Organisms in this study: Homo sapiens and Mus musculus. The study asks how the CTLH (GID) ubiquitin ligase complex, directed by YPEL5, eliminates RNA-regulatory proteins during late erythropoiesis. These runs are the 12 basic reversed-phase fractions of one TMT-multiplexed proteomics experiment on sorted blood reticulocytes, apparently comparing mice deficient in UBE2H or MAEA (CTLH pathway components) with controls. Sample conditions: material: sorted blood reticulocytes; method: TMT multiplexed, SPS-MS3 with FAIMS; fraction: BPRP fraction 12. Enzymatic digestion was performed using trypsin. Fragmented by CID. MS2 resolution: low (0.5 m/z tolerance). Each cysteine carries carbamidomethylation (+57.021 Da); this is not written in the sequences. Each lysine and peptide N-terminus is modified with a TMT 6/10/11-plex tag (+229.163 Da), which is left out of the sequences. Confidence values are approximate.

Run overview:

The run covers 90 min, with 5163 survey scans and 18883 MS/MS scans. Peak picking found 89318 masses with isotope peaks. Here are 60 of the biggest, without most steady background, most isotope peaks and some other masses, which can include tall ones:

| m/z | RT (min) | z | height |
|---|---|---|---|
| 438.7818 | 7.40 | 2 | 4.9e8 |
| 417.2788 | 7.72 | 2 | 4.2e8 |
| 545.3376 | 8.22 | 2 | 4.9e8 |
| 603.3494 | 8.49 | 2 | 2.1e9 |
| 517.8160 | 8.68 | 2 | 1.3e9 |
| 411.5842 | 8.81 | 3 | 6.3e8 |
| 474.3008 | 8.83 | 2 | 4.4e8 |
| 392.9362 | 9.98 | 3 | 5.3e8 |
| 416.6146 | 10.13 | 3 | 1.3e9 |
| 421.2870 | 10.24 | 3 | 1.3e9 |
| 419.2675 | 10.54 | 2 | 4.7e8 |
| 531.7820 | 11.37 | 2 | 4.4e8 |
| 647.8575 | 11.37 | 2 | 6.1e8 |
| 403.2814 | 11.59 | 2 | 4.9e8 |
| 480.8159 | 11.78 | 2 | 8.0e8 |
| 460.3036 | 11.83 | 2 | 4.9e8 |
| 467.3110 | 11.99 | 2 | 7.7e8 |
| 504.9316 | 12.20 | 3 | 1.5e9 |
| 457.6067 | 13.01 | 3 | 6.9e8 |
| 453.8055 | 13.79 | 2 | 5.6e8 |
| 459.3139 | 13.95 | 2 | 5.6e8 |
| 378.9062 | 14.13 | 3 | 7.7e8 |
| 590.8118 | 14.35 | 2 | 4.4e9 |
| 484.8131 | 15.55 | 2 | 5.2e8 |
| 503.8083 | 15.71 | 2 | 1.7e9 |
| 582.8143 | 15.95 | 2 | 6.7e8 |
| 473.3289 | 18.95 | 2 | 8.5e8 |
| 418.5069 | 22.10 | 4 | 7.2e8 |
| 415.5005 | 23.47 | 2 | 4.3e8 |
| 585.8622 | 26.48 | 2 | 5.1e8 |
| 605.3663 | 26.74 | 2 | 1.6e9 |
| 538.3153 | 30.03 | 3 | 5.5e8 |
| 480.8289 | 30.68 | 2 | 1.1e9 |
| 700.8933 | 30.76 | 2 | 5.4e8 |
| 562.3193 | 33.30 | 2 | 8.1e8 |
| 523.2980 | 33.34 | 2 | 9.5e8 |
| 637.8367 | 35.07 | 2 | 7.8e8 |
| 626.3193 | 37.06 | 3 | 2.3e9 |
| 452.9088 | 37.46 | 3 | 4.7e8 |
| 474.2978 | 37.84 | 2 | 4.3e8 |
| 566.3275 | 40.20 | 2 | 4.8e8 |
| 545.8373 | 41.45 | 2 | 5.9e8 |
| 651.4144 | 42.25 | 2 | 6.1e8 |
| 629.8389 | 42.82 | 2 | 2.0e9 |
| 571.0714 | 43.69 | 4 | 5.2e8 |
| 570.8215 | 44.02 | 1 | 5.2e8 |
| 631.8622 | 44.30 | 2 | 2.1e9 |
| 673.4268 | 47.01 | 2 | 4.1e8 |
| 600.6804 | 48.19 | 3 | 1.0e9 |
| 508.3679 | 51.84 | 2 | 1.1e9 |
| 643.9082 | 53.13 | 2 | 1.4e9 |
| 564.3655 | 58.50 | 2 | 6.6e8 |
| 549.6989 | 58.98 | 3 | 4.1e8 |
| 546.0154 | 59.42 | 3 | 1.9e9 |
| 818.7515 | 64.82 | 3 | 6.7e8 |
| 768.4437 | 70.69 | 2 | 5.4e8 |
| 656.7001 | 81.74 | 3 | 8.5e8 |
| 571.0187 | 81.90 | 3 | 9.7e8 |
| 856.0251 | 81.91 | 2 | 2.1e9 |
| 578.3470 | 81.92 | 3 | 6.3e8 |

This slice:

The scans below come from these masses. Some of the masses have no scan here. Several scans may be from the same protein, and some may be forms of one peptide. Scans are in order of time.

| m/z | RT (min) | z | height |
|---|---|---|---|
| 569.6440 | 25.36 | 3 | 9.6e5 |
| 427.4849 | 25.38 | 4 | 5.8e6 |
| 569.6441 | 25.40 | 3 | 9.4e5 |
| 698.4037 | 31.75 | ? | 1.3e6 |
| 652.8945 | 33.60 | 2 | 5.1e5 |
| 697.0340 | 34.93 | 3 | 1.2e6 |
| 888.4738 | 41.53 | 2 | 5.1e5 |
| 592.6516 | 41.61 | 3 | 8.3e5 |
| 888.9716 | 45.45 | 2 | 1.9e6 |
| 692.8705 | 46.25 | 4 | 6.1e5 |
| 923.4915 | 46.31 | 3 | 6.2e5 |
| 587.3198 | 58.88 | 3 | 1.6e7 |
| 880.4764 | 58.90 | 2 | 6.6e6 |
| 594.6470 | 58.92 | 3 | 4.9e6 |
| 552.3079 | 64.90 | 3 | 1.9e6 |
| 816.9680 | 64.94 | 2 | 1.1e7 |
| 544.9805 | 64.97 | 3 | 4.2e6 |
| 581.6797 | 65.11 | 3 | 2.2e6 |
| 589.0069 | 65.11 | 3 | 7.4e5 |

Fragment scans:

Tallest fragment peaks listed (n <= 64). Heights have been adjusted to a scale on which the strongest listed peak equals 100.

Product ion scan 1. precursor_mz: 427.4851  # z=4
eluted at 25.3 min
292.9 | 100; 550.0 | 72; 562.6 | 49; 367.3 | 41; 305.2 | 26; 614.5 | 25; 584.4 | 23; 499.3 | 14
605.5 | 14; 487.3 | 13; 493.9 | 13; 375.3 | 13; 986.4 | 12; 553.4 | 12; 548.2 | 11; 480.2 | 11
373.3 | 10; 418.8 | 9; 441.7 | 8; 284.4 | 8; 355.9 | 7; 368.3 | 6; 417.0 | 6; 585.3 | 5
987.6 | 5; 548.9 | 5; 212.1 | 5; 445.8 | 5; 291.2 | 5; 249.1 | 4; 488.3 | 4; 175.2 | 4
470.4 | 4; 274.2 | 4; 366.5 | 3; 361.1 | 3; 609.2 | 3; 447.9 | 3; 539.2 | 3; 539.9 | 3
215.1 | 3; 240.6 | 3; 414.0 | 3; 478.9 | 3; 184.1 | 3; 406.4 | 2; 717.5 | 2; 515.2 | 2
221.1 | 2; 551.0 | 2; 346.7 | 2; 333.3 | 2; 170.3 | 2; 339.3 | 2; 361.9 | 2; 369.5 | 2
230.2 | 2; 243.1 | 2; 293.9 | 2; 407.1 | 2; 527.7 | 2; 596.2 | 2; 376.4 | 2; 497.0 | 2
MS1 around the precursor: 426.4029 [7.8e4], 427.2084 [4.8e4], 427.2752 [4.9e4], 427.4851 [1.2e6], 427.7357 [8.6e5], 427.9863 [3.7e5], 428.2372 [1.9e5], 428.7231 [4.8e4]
Peptide candidates:
1. HLETFEHPNVVR, confident
Protein: Cyclin-dependent kinase 6 (Cdk6, Q64261)
Labelled peaks:
m/z 292.9: y(5) 2+
m/z 550.0: y(9) 2+
m/z 562.6: b(7) 2+
m/z 367.3: b(1)
m/z 305.2: b(3) 2+
m/z 614.5: y(10) 2+
m/z 584.4: y(5)
m/z 499.3: y(8) 2+
m/z 605.5: y(10)-H2O 2+
m/z 487.3: y(4)
m/z 493.9: b(6) 2+
m/z 375.3: b(7) 3+
m/z 986.4: b(6)
m/z 553.4: b(7)-H2O 2+
m/z 480.2: b(2)
m/z 373.3: y(3)
m/z 368.3: b(1) M+1
m/z 585.3: y(5) M+1
m/z 987.6: b(6) M+1
m/z 488.3: y(4) M+1
m/z 175.2: y(1)
m/z 274.2: y(2)
m/z 240.6: b(2) 2+
m/z 184.1: b(1) 2+
m/z 717.5: b(10) 2+
m/z 339.3: a(1)

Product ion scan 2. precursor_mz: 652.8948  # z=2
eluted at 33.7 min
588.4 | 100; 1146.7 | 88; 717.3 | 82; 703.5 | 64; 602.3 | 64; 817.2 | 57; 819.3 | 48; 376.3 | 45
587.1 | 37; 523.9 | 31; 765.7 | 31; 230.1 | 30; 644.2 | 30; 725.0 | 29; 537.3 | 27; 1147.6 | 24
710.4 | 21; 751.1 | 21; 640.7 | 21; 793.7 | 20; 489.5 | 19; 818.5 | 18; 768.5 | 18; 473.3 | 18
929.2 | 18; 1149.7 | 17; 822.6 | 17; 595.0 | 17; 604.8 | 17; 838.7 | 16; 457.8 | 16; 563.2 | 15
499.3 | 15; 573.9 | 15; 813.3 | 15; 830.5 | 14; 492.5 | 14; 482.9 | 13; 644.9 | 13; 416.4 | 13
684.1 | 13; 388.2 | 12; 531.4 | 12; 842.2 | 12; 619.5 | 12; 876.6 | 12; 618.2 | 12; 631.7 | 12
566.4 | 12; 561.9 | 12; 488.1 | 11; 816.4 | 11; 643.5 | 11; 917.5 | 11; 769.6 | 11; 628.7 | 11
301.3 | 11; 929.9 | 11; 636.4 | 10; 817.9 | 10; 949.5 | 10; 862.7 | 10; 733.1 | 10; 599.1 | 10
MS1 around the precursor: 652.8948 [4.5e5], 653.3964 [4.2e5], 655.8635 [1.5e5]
Peptide candidates:
1. ATADDLIK, fairly confident
2. ASAELDIK, doubtful
More than one peptide fits the precursor and some of the fragments.
Protein: DNA damage-binding protein 1 (Ddb1, Q3U1J4)
Labelled peaks, taking the likeliest candidate:
m/z 588.4: b(4)
m/z 717.3: y(4)
m/z 703.5: b(5)
m/z 602.3: y(3)
m/z 376.3: y(1)
m/z 644.2: parent-H2O 2+
m/z 489.5: y(2)
m/z 473.3: b(3)
m/z 816.4: b(6)
m/z 301.3: b(1)

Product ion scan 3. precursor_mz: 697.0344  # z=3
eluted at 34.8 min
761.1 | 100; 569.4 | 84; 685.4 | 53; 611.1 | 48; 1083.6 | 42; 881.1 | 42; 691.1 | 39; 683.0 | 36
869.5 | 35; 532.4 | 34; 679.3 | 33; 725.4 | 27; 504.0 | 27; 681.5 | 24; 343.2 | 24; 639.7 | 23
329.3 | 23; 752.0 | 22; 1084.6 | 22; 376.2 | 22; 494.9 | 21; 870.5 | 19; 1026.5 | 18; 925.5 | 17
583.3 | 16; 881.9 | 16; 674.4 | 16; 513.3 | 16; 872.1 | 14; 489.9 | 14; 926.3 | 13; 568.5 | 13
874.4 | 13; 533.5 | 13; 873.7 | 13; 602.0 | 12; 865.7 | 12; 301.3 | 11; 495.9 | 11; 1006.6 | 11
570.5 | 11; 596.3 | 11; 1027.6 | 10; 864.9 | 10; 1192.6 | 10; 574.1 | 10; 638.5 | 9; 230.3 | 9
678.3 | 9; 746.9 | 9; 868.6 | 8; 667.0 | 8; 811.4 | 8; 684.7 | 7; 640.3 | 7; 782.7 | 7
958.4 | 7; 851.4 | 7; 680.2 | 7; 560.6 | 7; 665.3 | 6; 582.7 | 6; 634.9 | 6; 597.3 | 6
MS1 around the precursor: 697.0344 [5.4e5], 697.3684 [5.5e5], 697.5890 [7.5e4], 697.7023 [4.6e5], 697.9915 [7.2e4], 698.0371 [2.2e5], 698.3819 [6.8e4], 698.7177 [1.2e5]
Peptide candidates:
1. VPGIEGSHGTGGLEPEPAR, confident
Protein: E3 ubiquitin-protein ligase RNF31 (Rnf31, Q924T7)
Labelled peaks:
m/z 761.1: b(14) 2+
m/z 569.4: y(5)
m/z 611.1: y(12) 2+
m/z 1083.6: y(11)
m/z 881.1: y(18) 2+
m/z 691.1: parent-H2O 3+
m/z 683.0: y(14) 2+
m/z 869.5: b(7)
m/z 532.4: b(9) 2+
m/z 725.4: b(5)
m/z 504.0: b(8) 2+
m/z 343.2: y(3)
m/z 329.3: b(1)
m/z 752.0: b(14)-H2O 2+
m/z 1084.6: y(11) M+1
m/z 870.5: b(7) M+1
m/z 1026.5: y(10)
m/z 925.5: y(9)
m/z 583.3: b(10) 2+
m/z 872.1: y(18)-H2O 2+
m/z 874.4: b(16) 2+
m/z 602.0: y(12)-H2O 2+
m/z 301.3: a(1)
m/z 1006.6: b(8)
m/z 570.5: y(5) M+1
m/z 596.3: b(4)
m/z 1027.6: y(10) M+1
m/z 864.9: b(16)-H2O 2+
m/z 574.1: b(10)-H2O 2+
m/z 868.6: y(8)
m/z 811.4: y(7)
m/z 640.3: b(12) 2+
m/z 958.4: b(18) 2+

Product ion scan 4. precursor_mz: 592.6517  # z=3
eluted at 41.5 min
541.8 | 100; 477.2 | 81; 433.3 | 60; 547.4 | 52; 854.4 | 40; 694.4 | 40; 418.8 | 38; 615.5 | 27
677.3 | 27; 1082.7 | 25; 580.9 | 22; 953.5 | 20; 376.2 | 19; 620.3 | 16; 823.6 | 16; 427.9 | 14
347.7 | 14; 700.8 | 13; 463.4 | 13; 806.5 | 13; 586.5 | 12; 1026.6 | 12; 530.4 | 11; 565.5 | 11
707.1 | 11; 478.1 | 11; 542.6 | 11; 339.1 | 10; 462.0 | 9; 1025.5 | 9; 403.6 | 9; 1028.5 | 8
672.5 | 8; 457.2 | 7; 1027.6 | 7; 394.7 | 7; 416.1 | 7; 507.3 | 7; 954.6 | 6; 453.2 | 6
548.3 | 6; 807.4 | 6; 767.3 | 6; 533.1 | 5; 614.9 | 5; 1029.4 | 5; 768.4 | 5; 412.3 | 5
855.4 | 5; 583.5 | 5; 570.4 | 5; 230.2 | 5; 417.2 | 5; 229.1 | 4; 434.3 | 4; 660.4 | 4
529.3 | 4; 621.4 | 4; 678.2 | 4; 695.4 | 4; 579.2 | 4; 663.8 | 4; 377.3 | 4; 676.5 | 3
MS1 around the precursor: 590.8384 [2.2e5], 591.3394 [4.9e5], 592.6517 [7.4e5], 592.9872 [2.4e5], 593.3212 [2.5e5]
Peptide candidates:
1. GAVYSM(ox)VEFNGK, confident
Protein: DNA damage-binding protein 1 (Ddb1, Q3U1J4)
Labelled peaks:
m/z 541.8: b(8) 2+
m/z 477.2: b(7) 2+
m/z 433.3: y(2)
m/z 547.4: y(3)
m/z 854.4: b(6)
m/z 694.4: y(4)
m/z 418.8: b(6)-H2O 2+
m/z 615.5: b(9) 2+
m/z 677.3: y(4)-NH3
m/z 953.5: b(7)
m/z 376.2: y(1)
m/z 620.3: b(4)
m/z 823.6: y(5)
m/z 427.9: b(6) 2+
m/z 347.7: y(4) 2+
m/z 700.8: b(11) 2+ or y(10)-H2O 2+
m/z 806.5: y(5)-NH3
m/z 530.4: y(3)-NH3
m/z 462.0: y(6) 2+
m/z 672.5: b(10) 2+
m/z 457.2: b(3)
m/z 954.6: b(7) M+1
m/z 548.3: y(3) M+1
m/z 807.4: y(5)-NH3 M+1
m/z 412.3: y(5) 2+
m/z 855.4: b(6) M+1
m/z 434.3: y(2) M+1
m/z 660.4: y(9) 2+
m/z 529.3: y(3)-H2O
m/z 621.4: b(4) M+1
m/z 678.2: y(4)-NH3 M+1
m/z 695.4: y(4) M+1
m/z 377.3: y(1) M+1
m/z 676.5: y(4)-H2O

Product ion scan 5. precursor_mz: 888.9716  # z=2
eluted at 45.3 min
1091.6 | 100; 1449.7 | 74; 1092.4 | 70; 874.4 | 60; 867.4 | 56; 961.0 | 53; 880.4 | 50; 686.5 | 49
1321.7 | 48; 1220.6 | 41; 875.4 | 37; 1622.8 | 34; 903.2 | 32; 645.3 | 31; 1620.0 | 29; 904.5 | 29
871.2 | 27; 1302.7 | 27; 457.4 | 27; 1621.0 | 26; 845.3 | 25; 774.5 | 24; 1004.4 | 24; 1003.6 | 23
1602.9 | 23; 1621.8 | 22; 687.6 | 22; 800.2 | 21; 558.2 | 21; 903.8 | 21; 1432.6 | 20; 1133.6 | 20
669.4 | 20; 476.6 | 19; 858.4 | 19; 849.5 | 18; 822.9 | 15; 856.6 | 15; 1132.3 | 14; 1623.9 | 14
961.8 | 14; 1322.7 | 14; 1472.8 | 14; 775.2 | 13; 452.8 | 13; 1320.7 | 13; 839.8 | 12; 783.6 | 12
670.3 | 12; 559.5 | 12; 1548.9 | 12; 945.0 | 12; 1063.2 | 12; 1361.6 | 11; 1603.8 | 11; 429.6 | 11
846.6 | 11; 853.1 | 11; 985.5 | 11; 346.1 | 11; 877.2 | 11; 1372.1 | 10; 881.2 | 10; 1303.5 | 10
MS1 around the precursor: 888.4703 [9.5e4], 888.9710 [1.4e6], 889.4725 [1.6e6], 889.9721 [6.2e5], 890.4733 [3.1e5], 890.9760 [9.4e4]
Peptide candidates:
1. VQTSEEGMPLSTIR, confident
Protein: Cyclin-dependent kinase 6 (Cdk6, Q64261)
Labelled peaks:
m/z 1091.6: b(8)
m/z 1092.4: b(8) M+1
m/z 874.4: y(8)
m/z 880.4: parent-H2O 2+
m/z 686.5: y(6)
m/z 875.4: y(8) M+1
m/z 645.3: b(4)
m/z 1302.7: y(12)-H2O
m/z 457.4: b(2)
m/z 774.5: b(5)
m/z 1003.6: y(9)
m/z 1602.9: b(13)
m/z 687.6: y(6) M+1
m/z 558.2: b(3)
m/z 669.4: y(6)-NH3
m/z 856.6: y(8)-H2O
m/z 1472.8: b(12)-NH3
m/z 1320.7: y(12)
m/z 1603.8: b(13) M+1
m/z 985.5: y(9)-H2O

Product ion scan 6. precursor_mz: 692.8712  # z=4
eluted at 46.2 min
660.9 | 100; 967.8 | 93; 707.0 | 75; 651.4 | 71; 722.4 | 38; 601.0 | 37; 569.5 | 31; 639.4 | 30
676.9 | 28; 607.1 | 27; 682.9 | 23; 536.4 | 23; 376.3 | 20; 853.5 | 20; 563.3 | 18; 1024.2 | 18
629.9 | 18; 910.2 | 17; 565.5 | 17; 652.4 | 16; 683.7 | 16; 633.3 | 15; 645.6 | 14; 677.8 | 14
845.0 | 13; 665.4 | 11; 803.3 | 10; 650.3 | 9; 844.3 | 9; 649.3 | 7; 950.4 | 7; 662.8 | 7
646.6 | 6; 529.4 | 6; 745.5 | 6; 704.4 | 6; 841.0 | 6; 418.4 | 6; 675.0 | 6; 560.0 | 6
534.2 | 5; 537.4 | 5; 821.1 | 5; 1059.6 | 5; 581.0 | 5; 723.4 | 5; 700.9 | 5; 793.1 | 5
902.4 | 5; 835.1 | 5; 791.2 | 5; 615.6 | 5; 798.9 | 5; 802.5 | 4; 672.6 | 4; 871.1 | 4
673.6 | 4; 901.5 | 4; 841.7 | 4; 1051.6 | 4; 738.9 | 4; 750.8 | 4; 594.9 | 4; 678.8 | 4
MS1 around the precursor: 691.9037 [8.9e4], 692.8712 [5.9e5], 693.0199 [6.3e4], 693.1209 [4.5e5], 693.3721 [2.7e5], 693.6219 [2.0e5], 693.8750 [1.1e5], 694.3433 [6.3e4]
Peptide candidates:
1. KVNETVESGSDTLDLADCK, confident
Protein: Leucine-rich repeat-containing protein 20 (Lrrc20, Q8CI70)
Labelled peaks:
m/z 967.8: b(14) 2+
m/z 651.4: y(3)
m/z 722.4: y(4)
m/z 536.4: y(2)
m/z 376.3: y(1)
m/z 853.5: b(12) 2+
m/z 1024.2: b(15) 2+
m/z 629.9: b(7) 2+
m/z 910.2: b(13) 2+
m/z 565.5: b(6) 2+
m/z 652.4: y(3) M+1
m/z 633.3: y(3)-H2O
m/z 803.3: b(11) 2+
m/z 950.4: y(6)
m/z 745.5: b(10) 2+
m/z 704.4: y(4)-H2O
m/z 537.4: y(2) M+1
m/z 1059.6: b(16) 2+
m/z 723.4: y(4) M+1

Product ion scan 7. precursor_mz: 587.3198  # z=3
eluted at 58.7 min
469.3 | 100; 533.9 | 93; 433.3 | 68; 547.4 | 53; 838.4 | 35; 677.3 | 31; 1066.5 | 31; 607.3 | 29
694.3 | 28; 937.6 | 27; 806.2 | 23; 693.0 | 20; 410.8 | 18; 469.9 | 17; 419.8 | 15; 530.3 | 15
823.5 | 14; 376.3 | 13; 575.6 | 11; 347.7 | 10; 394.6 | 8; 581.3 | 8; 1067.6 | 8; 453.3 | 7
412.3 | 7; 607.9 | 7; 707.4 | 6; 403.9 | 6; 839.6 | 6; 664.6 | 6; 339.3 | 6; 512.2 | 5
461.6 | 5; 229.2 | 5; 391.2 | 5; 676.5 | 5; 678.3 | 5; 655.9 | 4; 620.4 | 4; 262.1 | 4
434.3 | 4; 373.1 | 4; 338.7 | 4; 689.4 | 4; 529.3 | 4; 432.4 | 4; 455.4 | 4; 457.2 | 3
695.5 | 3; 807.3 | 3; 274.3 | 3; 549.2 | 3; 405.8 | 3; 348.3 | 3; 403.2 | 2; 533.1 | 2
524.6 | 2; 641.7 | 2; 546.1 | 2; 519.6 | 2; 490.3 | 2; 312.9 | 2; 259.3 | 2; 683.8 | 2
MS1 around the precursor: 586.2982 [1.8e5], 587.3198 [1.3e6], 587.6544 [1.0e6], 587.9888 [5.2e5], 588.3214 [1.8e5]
Relative to scan 4, the neutral mass is about 16.00 Da lighter. Shared peaks include scan 4's b(3), b(4), y(1), y(2), y(3), y(4), y(4) 2+ and y(5). Shifted by that mass, divided by the ion's charge: scan 4's b(6) to 838.4, b(6) 2+ to 419.8, b(7) to 937.6, b(7) 2+ to 469.3, b(8) 2+ to 533.9.
Peptide candidates:
1. GAVYSMVEFNGK, confident
Protein: DNA damage-binding protein 1 (Ddb1, Q3U1J4)
Labelled peaks:
m/z 469.3: b(7) 2+
m/z 533.9: b(8) 2+
m/z 433.3: y(2)
m/z 547.4: y(3)
m/z 838.4: b(6)
m/z 1066.5: b(8)
m/z 607.3: b(9) 2+
m/z 694.3: y(4)
m/z 937.6: b(7)
m/z 693.0: b(11) 2+ or y(10)-H2O 2+
m/z 410.8: b(6)-H2O 2+
m/z 419.8: b(6) 2+
m/z 530.3: y(3)-NH3
m/z 823.5: y(5)
m/z 376.3: y(1)
m/z 347.7: y(4) 2+
m/z 581.3: parent-H2O 3+
m/z 1067.6: b(8) M+1
m/z 707.4: b(5)
m/z 839.6: b(6) M+1
m/z 664.6: b(10) 2+
m/z 676.5: y(4)-H2O
m/z 620.4: b(4)
m/z 434.3: y(2) M+1
m/z 689.4: b(5)-H2O
m/z 457.2: b(3)
m/z 695.5: y(4) M+1
m/z 259.3: a(1)

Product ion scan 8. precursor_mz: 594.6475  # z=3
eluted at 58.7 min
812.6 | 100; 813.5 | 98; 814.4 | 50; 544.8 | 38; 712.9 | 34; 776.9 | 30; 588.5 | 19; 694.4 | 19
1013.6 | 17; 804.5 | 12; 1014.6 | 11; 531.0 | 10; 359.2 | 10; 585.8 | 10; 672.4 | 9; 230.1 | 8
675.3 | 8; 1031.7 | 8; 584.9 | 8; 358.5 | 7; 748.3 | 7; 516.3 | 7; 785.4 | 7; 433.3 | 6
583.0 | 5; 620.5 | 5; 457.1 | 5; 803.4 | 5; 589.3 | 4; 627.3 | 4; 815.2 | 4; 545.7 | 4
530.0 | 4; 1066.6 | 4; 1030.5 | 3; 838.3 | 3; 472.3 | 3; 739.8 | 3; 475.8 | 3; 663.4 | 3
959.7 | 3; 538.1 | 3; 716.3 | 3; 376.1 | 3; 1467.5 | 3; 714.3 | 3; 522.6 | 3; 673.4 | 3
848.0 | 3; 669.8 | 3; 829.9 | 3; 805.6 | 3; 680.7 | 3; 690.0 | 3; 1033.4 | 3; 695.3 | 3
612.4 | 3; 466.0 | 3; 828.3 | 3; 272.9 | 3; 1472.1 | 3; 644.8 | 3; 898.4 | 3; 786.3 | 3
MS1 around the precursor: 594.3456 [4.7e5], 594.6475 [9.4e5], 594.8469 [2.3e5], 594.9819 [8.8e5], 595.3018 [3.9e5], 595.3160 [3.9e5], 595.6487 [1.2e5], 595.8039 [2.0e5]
Against scan 7, the neutral mass is about 21.98 Da heavier. Recurring here: scan 7's b(4), b(6), y(2) and y(4). Moved by the same mass, divided by the ion's charge: that scan's b(8) 2+ to 544.8.
Peptide candidates:
1. GAVYSMVEFNGK with a sodium ion in place of a proton (+21.982 Da) (unlocalised), fairly confident
Protein: DNA damage-binding protein 1 (Ddb1, Q3U1J4)
Labelled peaks:
m/z 544.8: b(8) 2+
m/z 712.9: y(10) 2+
m/z 588.5: parent-H2O 3+
m/z 694.4: y(4)
m/z 359.2: y(1)-NH3
m/z 433.3: y(2)
m/z 620.5: b(4)
m/z 838.3: b(6)
m/z 663.4: y(9) 2+
m/z 695.3: y(4) M+1

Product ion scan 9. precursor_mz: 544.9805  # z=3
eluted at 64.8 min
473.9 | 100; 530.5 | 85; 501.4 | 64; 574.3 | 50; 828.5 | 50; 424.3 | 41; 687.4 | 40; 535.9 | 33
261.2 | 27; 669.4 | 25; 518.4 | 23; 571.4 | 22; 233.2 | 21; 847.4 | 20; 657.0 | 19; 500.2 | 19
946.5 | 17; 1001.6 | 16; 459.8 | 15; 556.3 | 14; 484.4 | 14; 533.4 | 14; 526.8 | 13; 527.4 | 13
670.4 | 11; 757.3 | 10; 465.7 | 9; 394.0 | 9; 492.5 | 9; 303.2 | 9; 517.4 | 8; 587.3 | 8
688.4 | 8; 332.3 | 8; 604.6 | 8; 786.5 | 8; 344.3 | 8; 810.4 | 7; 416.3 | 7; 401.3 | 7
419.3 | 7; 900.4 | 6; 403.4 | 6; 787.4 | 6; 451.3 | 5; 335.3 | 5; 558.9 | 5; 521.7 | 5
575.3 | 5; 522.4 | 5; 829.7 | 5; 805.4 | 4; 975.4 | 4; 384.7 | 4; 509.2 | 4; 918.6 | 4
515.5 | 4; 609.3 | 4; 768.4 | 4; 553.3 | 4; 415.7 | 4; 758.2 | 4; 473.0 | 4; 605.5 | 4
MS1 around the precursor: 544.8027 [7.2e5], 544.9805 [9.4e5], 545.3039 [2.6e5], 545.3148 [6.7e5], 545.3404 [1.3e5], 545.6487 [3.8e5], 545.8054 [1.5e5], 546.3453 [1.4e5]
Peptide candidates:
1. VFQNEVLGTLQR, confident
Protein: Translation initiation factor eIF2B subunit epsilon (Eif2b5, Q8CHW4)
Labelled peaks:
m/z 473.9: b(6) 2+
m/z 530.5: b(7) 2+
m/z 574.3: y(5)
m/z 424.3: b(5) 2+
m/z 687.4: y(6)
m/z 669.4: y(6)-H2O
m/z 847.4: b(5)
m/z 657.0: b(10)-H2O 2+
m/z 500.2: y(4)-NH3
m/z 946.5: b(6)
m/z 556.3: y(5)-H2O
m/z 670.4: y(6)-H2O M+1
m/z 394.0: y(7) 2+
m/z 303.2: y(2)
m/z 517.4: y(4)
m/z 587.3: b(3)-NH3
m/z 688.4: y(6) M+1
m/z 786.5: y(7)
m/z 344.3: y(6) 2+
m/z 416.3: y(3)
m/z 558.9: b(8) 2+
m/z 575.3: y(5) M+1
m/z 515.5: y(9) 2+
m/z 609.3: b(9) 2+

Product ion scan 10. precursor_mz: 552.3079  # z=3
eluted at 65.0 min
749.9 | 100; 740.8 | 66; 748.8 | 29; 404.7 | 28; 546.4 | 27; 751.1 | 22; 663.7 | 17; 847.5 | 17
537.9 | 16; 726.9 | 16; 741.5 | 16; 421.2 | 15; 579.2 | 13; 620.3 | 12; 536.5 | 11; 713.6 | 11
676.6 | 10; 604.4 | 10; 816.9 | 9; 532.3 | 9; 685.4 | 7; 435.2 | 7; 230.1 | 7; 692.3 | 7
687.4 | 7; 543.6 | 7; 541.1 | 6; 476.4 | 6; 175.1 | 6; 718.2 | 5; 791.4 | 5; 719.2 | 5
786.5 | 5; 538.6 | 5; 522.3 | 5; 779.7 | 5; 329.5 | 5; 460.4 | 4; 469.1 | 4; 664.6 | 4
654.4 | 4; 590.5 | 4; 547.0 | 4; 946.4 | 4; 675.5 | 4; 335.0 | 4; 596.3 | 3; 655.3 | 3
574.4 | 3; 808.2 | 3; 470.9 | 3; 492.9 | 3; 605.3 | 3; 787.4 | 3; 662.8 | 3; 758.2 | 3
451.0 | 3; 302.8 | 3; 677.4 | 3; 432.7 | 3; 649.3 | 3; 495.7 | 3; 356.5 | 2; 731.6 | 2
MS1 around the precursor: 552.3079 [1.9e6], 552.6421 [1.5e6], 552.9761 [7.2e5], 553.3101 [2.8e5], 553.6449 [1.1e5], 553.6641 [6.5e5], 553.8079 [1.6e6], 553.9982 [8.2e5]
Peptide candidates: no reliable match

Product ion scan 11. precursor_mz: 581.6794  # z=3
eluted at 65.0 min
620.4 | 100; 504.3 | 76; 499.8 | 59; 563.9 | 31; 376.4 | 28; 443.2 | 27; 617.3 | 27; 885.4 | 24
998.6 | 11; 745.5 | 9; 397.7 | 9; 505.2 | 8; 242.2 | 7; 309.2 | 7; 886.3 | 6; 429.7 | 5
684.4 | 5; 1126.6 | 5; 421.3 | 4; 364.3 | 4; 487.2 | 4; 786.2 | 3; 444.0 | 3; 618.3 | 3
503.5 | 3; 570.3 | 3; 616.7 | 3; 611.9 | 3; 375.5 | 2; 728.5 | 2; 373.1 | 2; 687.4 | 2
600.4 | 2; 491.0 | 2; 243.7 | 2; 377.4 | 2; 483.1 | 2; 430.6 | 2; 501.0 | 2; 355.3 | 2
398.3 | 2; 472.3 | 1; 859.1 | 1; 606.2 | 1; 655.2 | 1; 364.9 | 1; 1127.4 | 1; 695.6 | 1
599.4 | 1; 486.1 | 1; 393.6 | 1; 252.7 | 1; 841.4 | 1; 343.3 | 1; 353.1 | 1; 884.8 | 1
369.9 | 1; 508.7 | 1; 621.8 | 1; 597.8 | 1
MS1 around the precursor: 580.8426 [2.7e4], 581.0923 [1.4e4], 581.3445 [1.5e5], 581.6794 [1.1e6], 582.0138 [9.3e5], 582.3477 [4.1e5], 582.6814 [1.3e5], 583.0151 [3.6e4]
Peptide candidates:
1. LEGPCVLQIQK, confident
Protein: Tudor domain-containing protein 3 (Tdrd3, Q91W18)
Labelled peaks:
m/z 620.4: b(9) 2+
m/z 504.3: y(2)
m/z 499.8: b(7) 2+
m/z 563.9: b(8) 2+
m/z 376.4: y(1)
m/z 443.2: b(6) 2+
m/z 617.3: y(3)
m/z 885.4: b(6)
m/z 998.6: b(7)
m/z 745.5: y(4)
m/z 505.2: y(2) M+1
m/z 309.2: y(3) 2+
m/z 886.3: b(6) M+1
m/z 429.7: y(5) 2+
m/z 684.4: b(10) 2+
m/z 1126.6: b(8)
m/z 487.2: y(2)-NH3
m/z 786.2: b(5)
m/z 618.3: y(3) M+1
m/z 728.5: y(4)-NH3
m/z 373.1: y(4) 2+
m/z 377.4: y(1) M+1
m/z 1127.4: b(8) M+1

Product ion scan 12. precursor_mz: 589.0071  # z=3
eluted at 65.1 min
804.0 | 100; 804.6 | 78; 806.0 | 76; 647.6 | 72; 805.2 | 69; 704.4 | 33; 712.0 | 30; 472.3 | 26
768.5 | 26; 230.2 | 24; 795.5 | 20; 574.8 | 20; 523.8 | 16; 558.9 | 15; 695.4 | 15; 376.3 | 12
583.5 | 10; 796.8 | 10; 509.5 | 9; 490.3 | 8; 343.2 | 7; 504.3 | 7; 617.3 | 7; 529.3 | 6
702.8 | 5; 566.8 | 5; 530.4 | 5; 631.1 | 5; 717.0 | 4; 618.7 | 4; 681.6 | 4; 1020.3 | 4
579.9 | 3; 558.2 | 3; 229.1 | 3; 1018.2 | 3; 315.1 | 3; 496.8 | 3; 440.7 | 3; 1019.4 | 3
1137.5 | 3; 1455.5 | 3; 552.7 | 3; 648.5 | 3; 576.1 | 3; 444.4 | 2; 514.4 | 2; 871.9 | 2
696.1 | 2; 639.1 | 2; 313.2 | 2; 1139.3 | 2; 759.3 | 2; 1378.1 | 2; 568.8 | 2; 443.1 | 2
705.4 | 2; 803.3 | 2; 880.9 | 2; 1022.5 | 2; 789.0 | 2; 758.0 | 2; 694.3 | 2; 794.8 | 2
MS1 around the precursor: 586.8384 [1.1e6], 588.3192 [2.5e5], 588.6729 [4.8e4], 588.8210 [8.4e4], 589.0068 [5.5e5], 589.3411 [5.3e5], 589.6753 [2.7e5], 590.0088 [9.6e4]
Peptide candidates: unidentified

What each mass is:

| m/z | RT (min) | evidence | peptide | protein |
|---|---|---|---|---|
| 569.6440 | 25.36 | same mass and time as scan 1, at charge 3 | HLETFEHPNVVR | Cdk6 |
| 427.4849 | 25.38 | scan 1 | HLETFEHPNVVR | Cdk6 |
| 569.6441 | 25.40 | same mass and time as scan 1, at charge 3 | HLETFEHPNVVR | Cdk6 |
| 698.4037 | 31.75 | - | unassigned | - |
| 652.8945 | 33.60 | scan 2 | ATADDLIK | Ddb1 |
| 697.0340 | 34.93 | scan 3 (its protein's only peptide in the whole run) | VPGIEGSHGTGGLEPEPAR | Rnf31 (rests on one peptide) |
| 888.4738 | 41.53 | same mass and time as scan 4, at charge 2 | GAVYSM(ox)VEFNGK | Ddb1 |
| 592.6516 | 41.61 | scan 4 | GAVYSM(ox)VEFNGK | Ddb1 |
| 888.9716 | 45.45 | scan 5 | VQTSEEGMPLSTIR | Cdk6 |
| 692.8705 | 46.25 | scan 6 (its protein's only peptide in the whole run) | KVNETVESGSDTLDLADCK | Lrrc20 (rests on one peptide) |
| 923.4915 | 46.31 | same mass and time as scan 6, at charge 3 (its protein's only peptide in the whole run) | KVNETVESGSDTLDLADCK | Lrrc20 (rests on one peptide) |
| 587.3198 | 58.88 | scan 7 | GAVYSMVEFNGK | Ddb1 |
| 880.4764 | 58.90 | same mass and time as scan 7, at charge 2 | GAVYSMVEFNGK | Ddb1 |
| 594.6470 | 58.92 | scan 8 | GAVYSMVEFNGK + a sodium ion in place of a proton (+21.982 Da) (site open) | Ddb1 |
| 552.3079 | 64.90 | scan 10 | unassigned | - |
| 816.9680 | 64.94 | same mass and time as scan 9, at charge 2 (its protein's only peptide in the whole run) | VFQNEVLGTLQR | Eif2b5 (rests on one peptide) |
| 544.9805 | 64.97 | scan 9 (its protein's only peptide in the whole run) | VFQNEVLGTLQR | Eif2b5 (rests on one peptide) |
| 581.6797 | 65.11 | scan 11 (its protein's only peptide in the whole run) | LEGPCVLQIQK | Tdrd3 (rests on one peptide) |
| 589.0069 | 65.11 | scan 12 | unassigned | - |

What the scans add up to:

- Scans 1 and 5: 2 peptides of Cyclin-dependent kinase 6 (Cdk6, Q64261). These scans cover residues 47-60 and 67-78 of its 326 residues.
- Scans 2, 4, 7 and 8: 2 peptides of DNA damage-binding protein 1 (Ddb1, Q3U1J4). These scans cover residues 868-879 and 1124-1131 of its 1140 residues.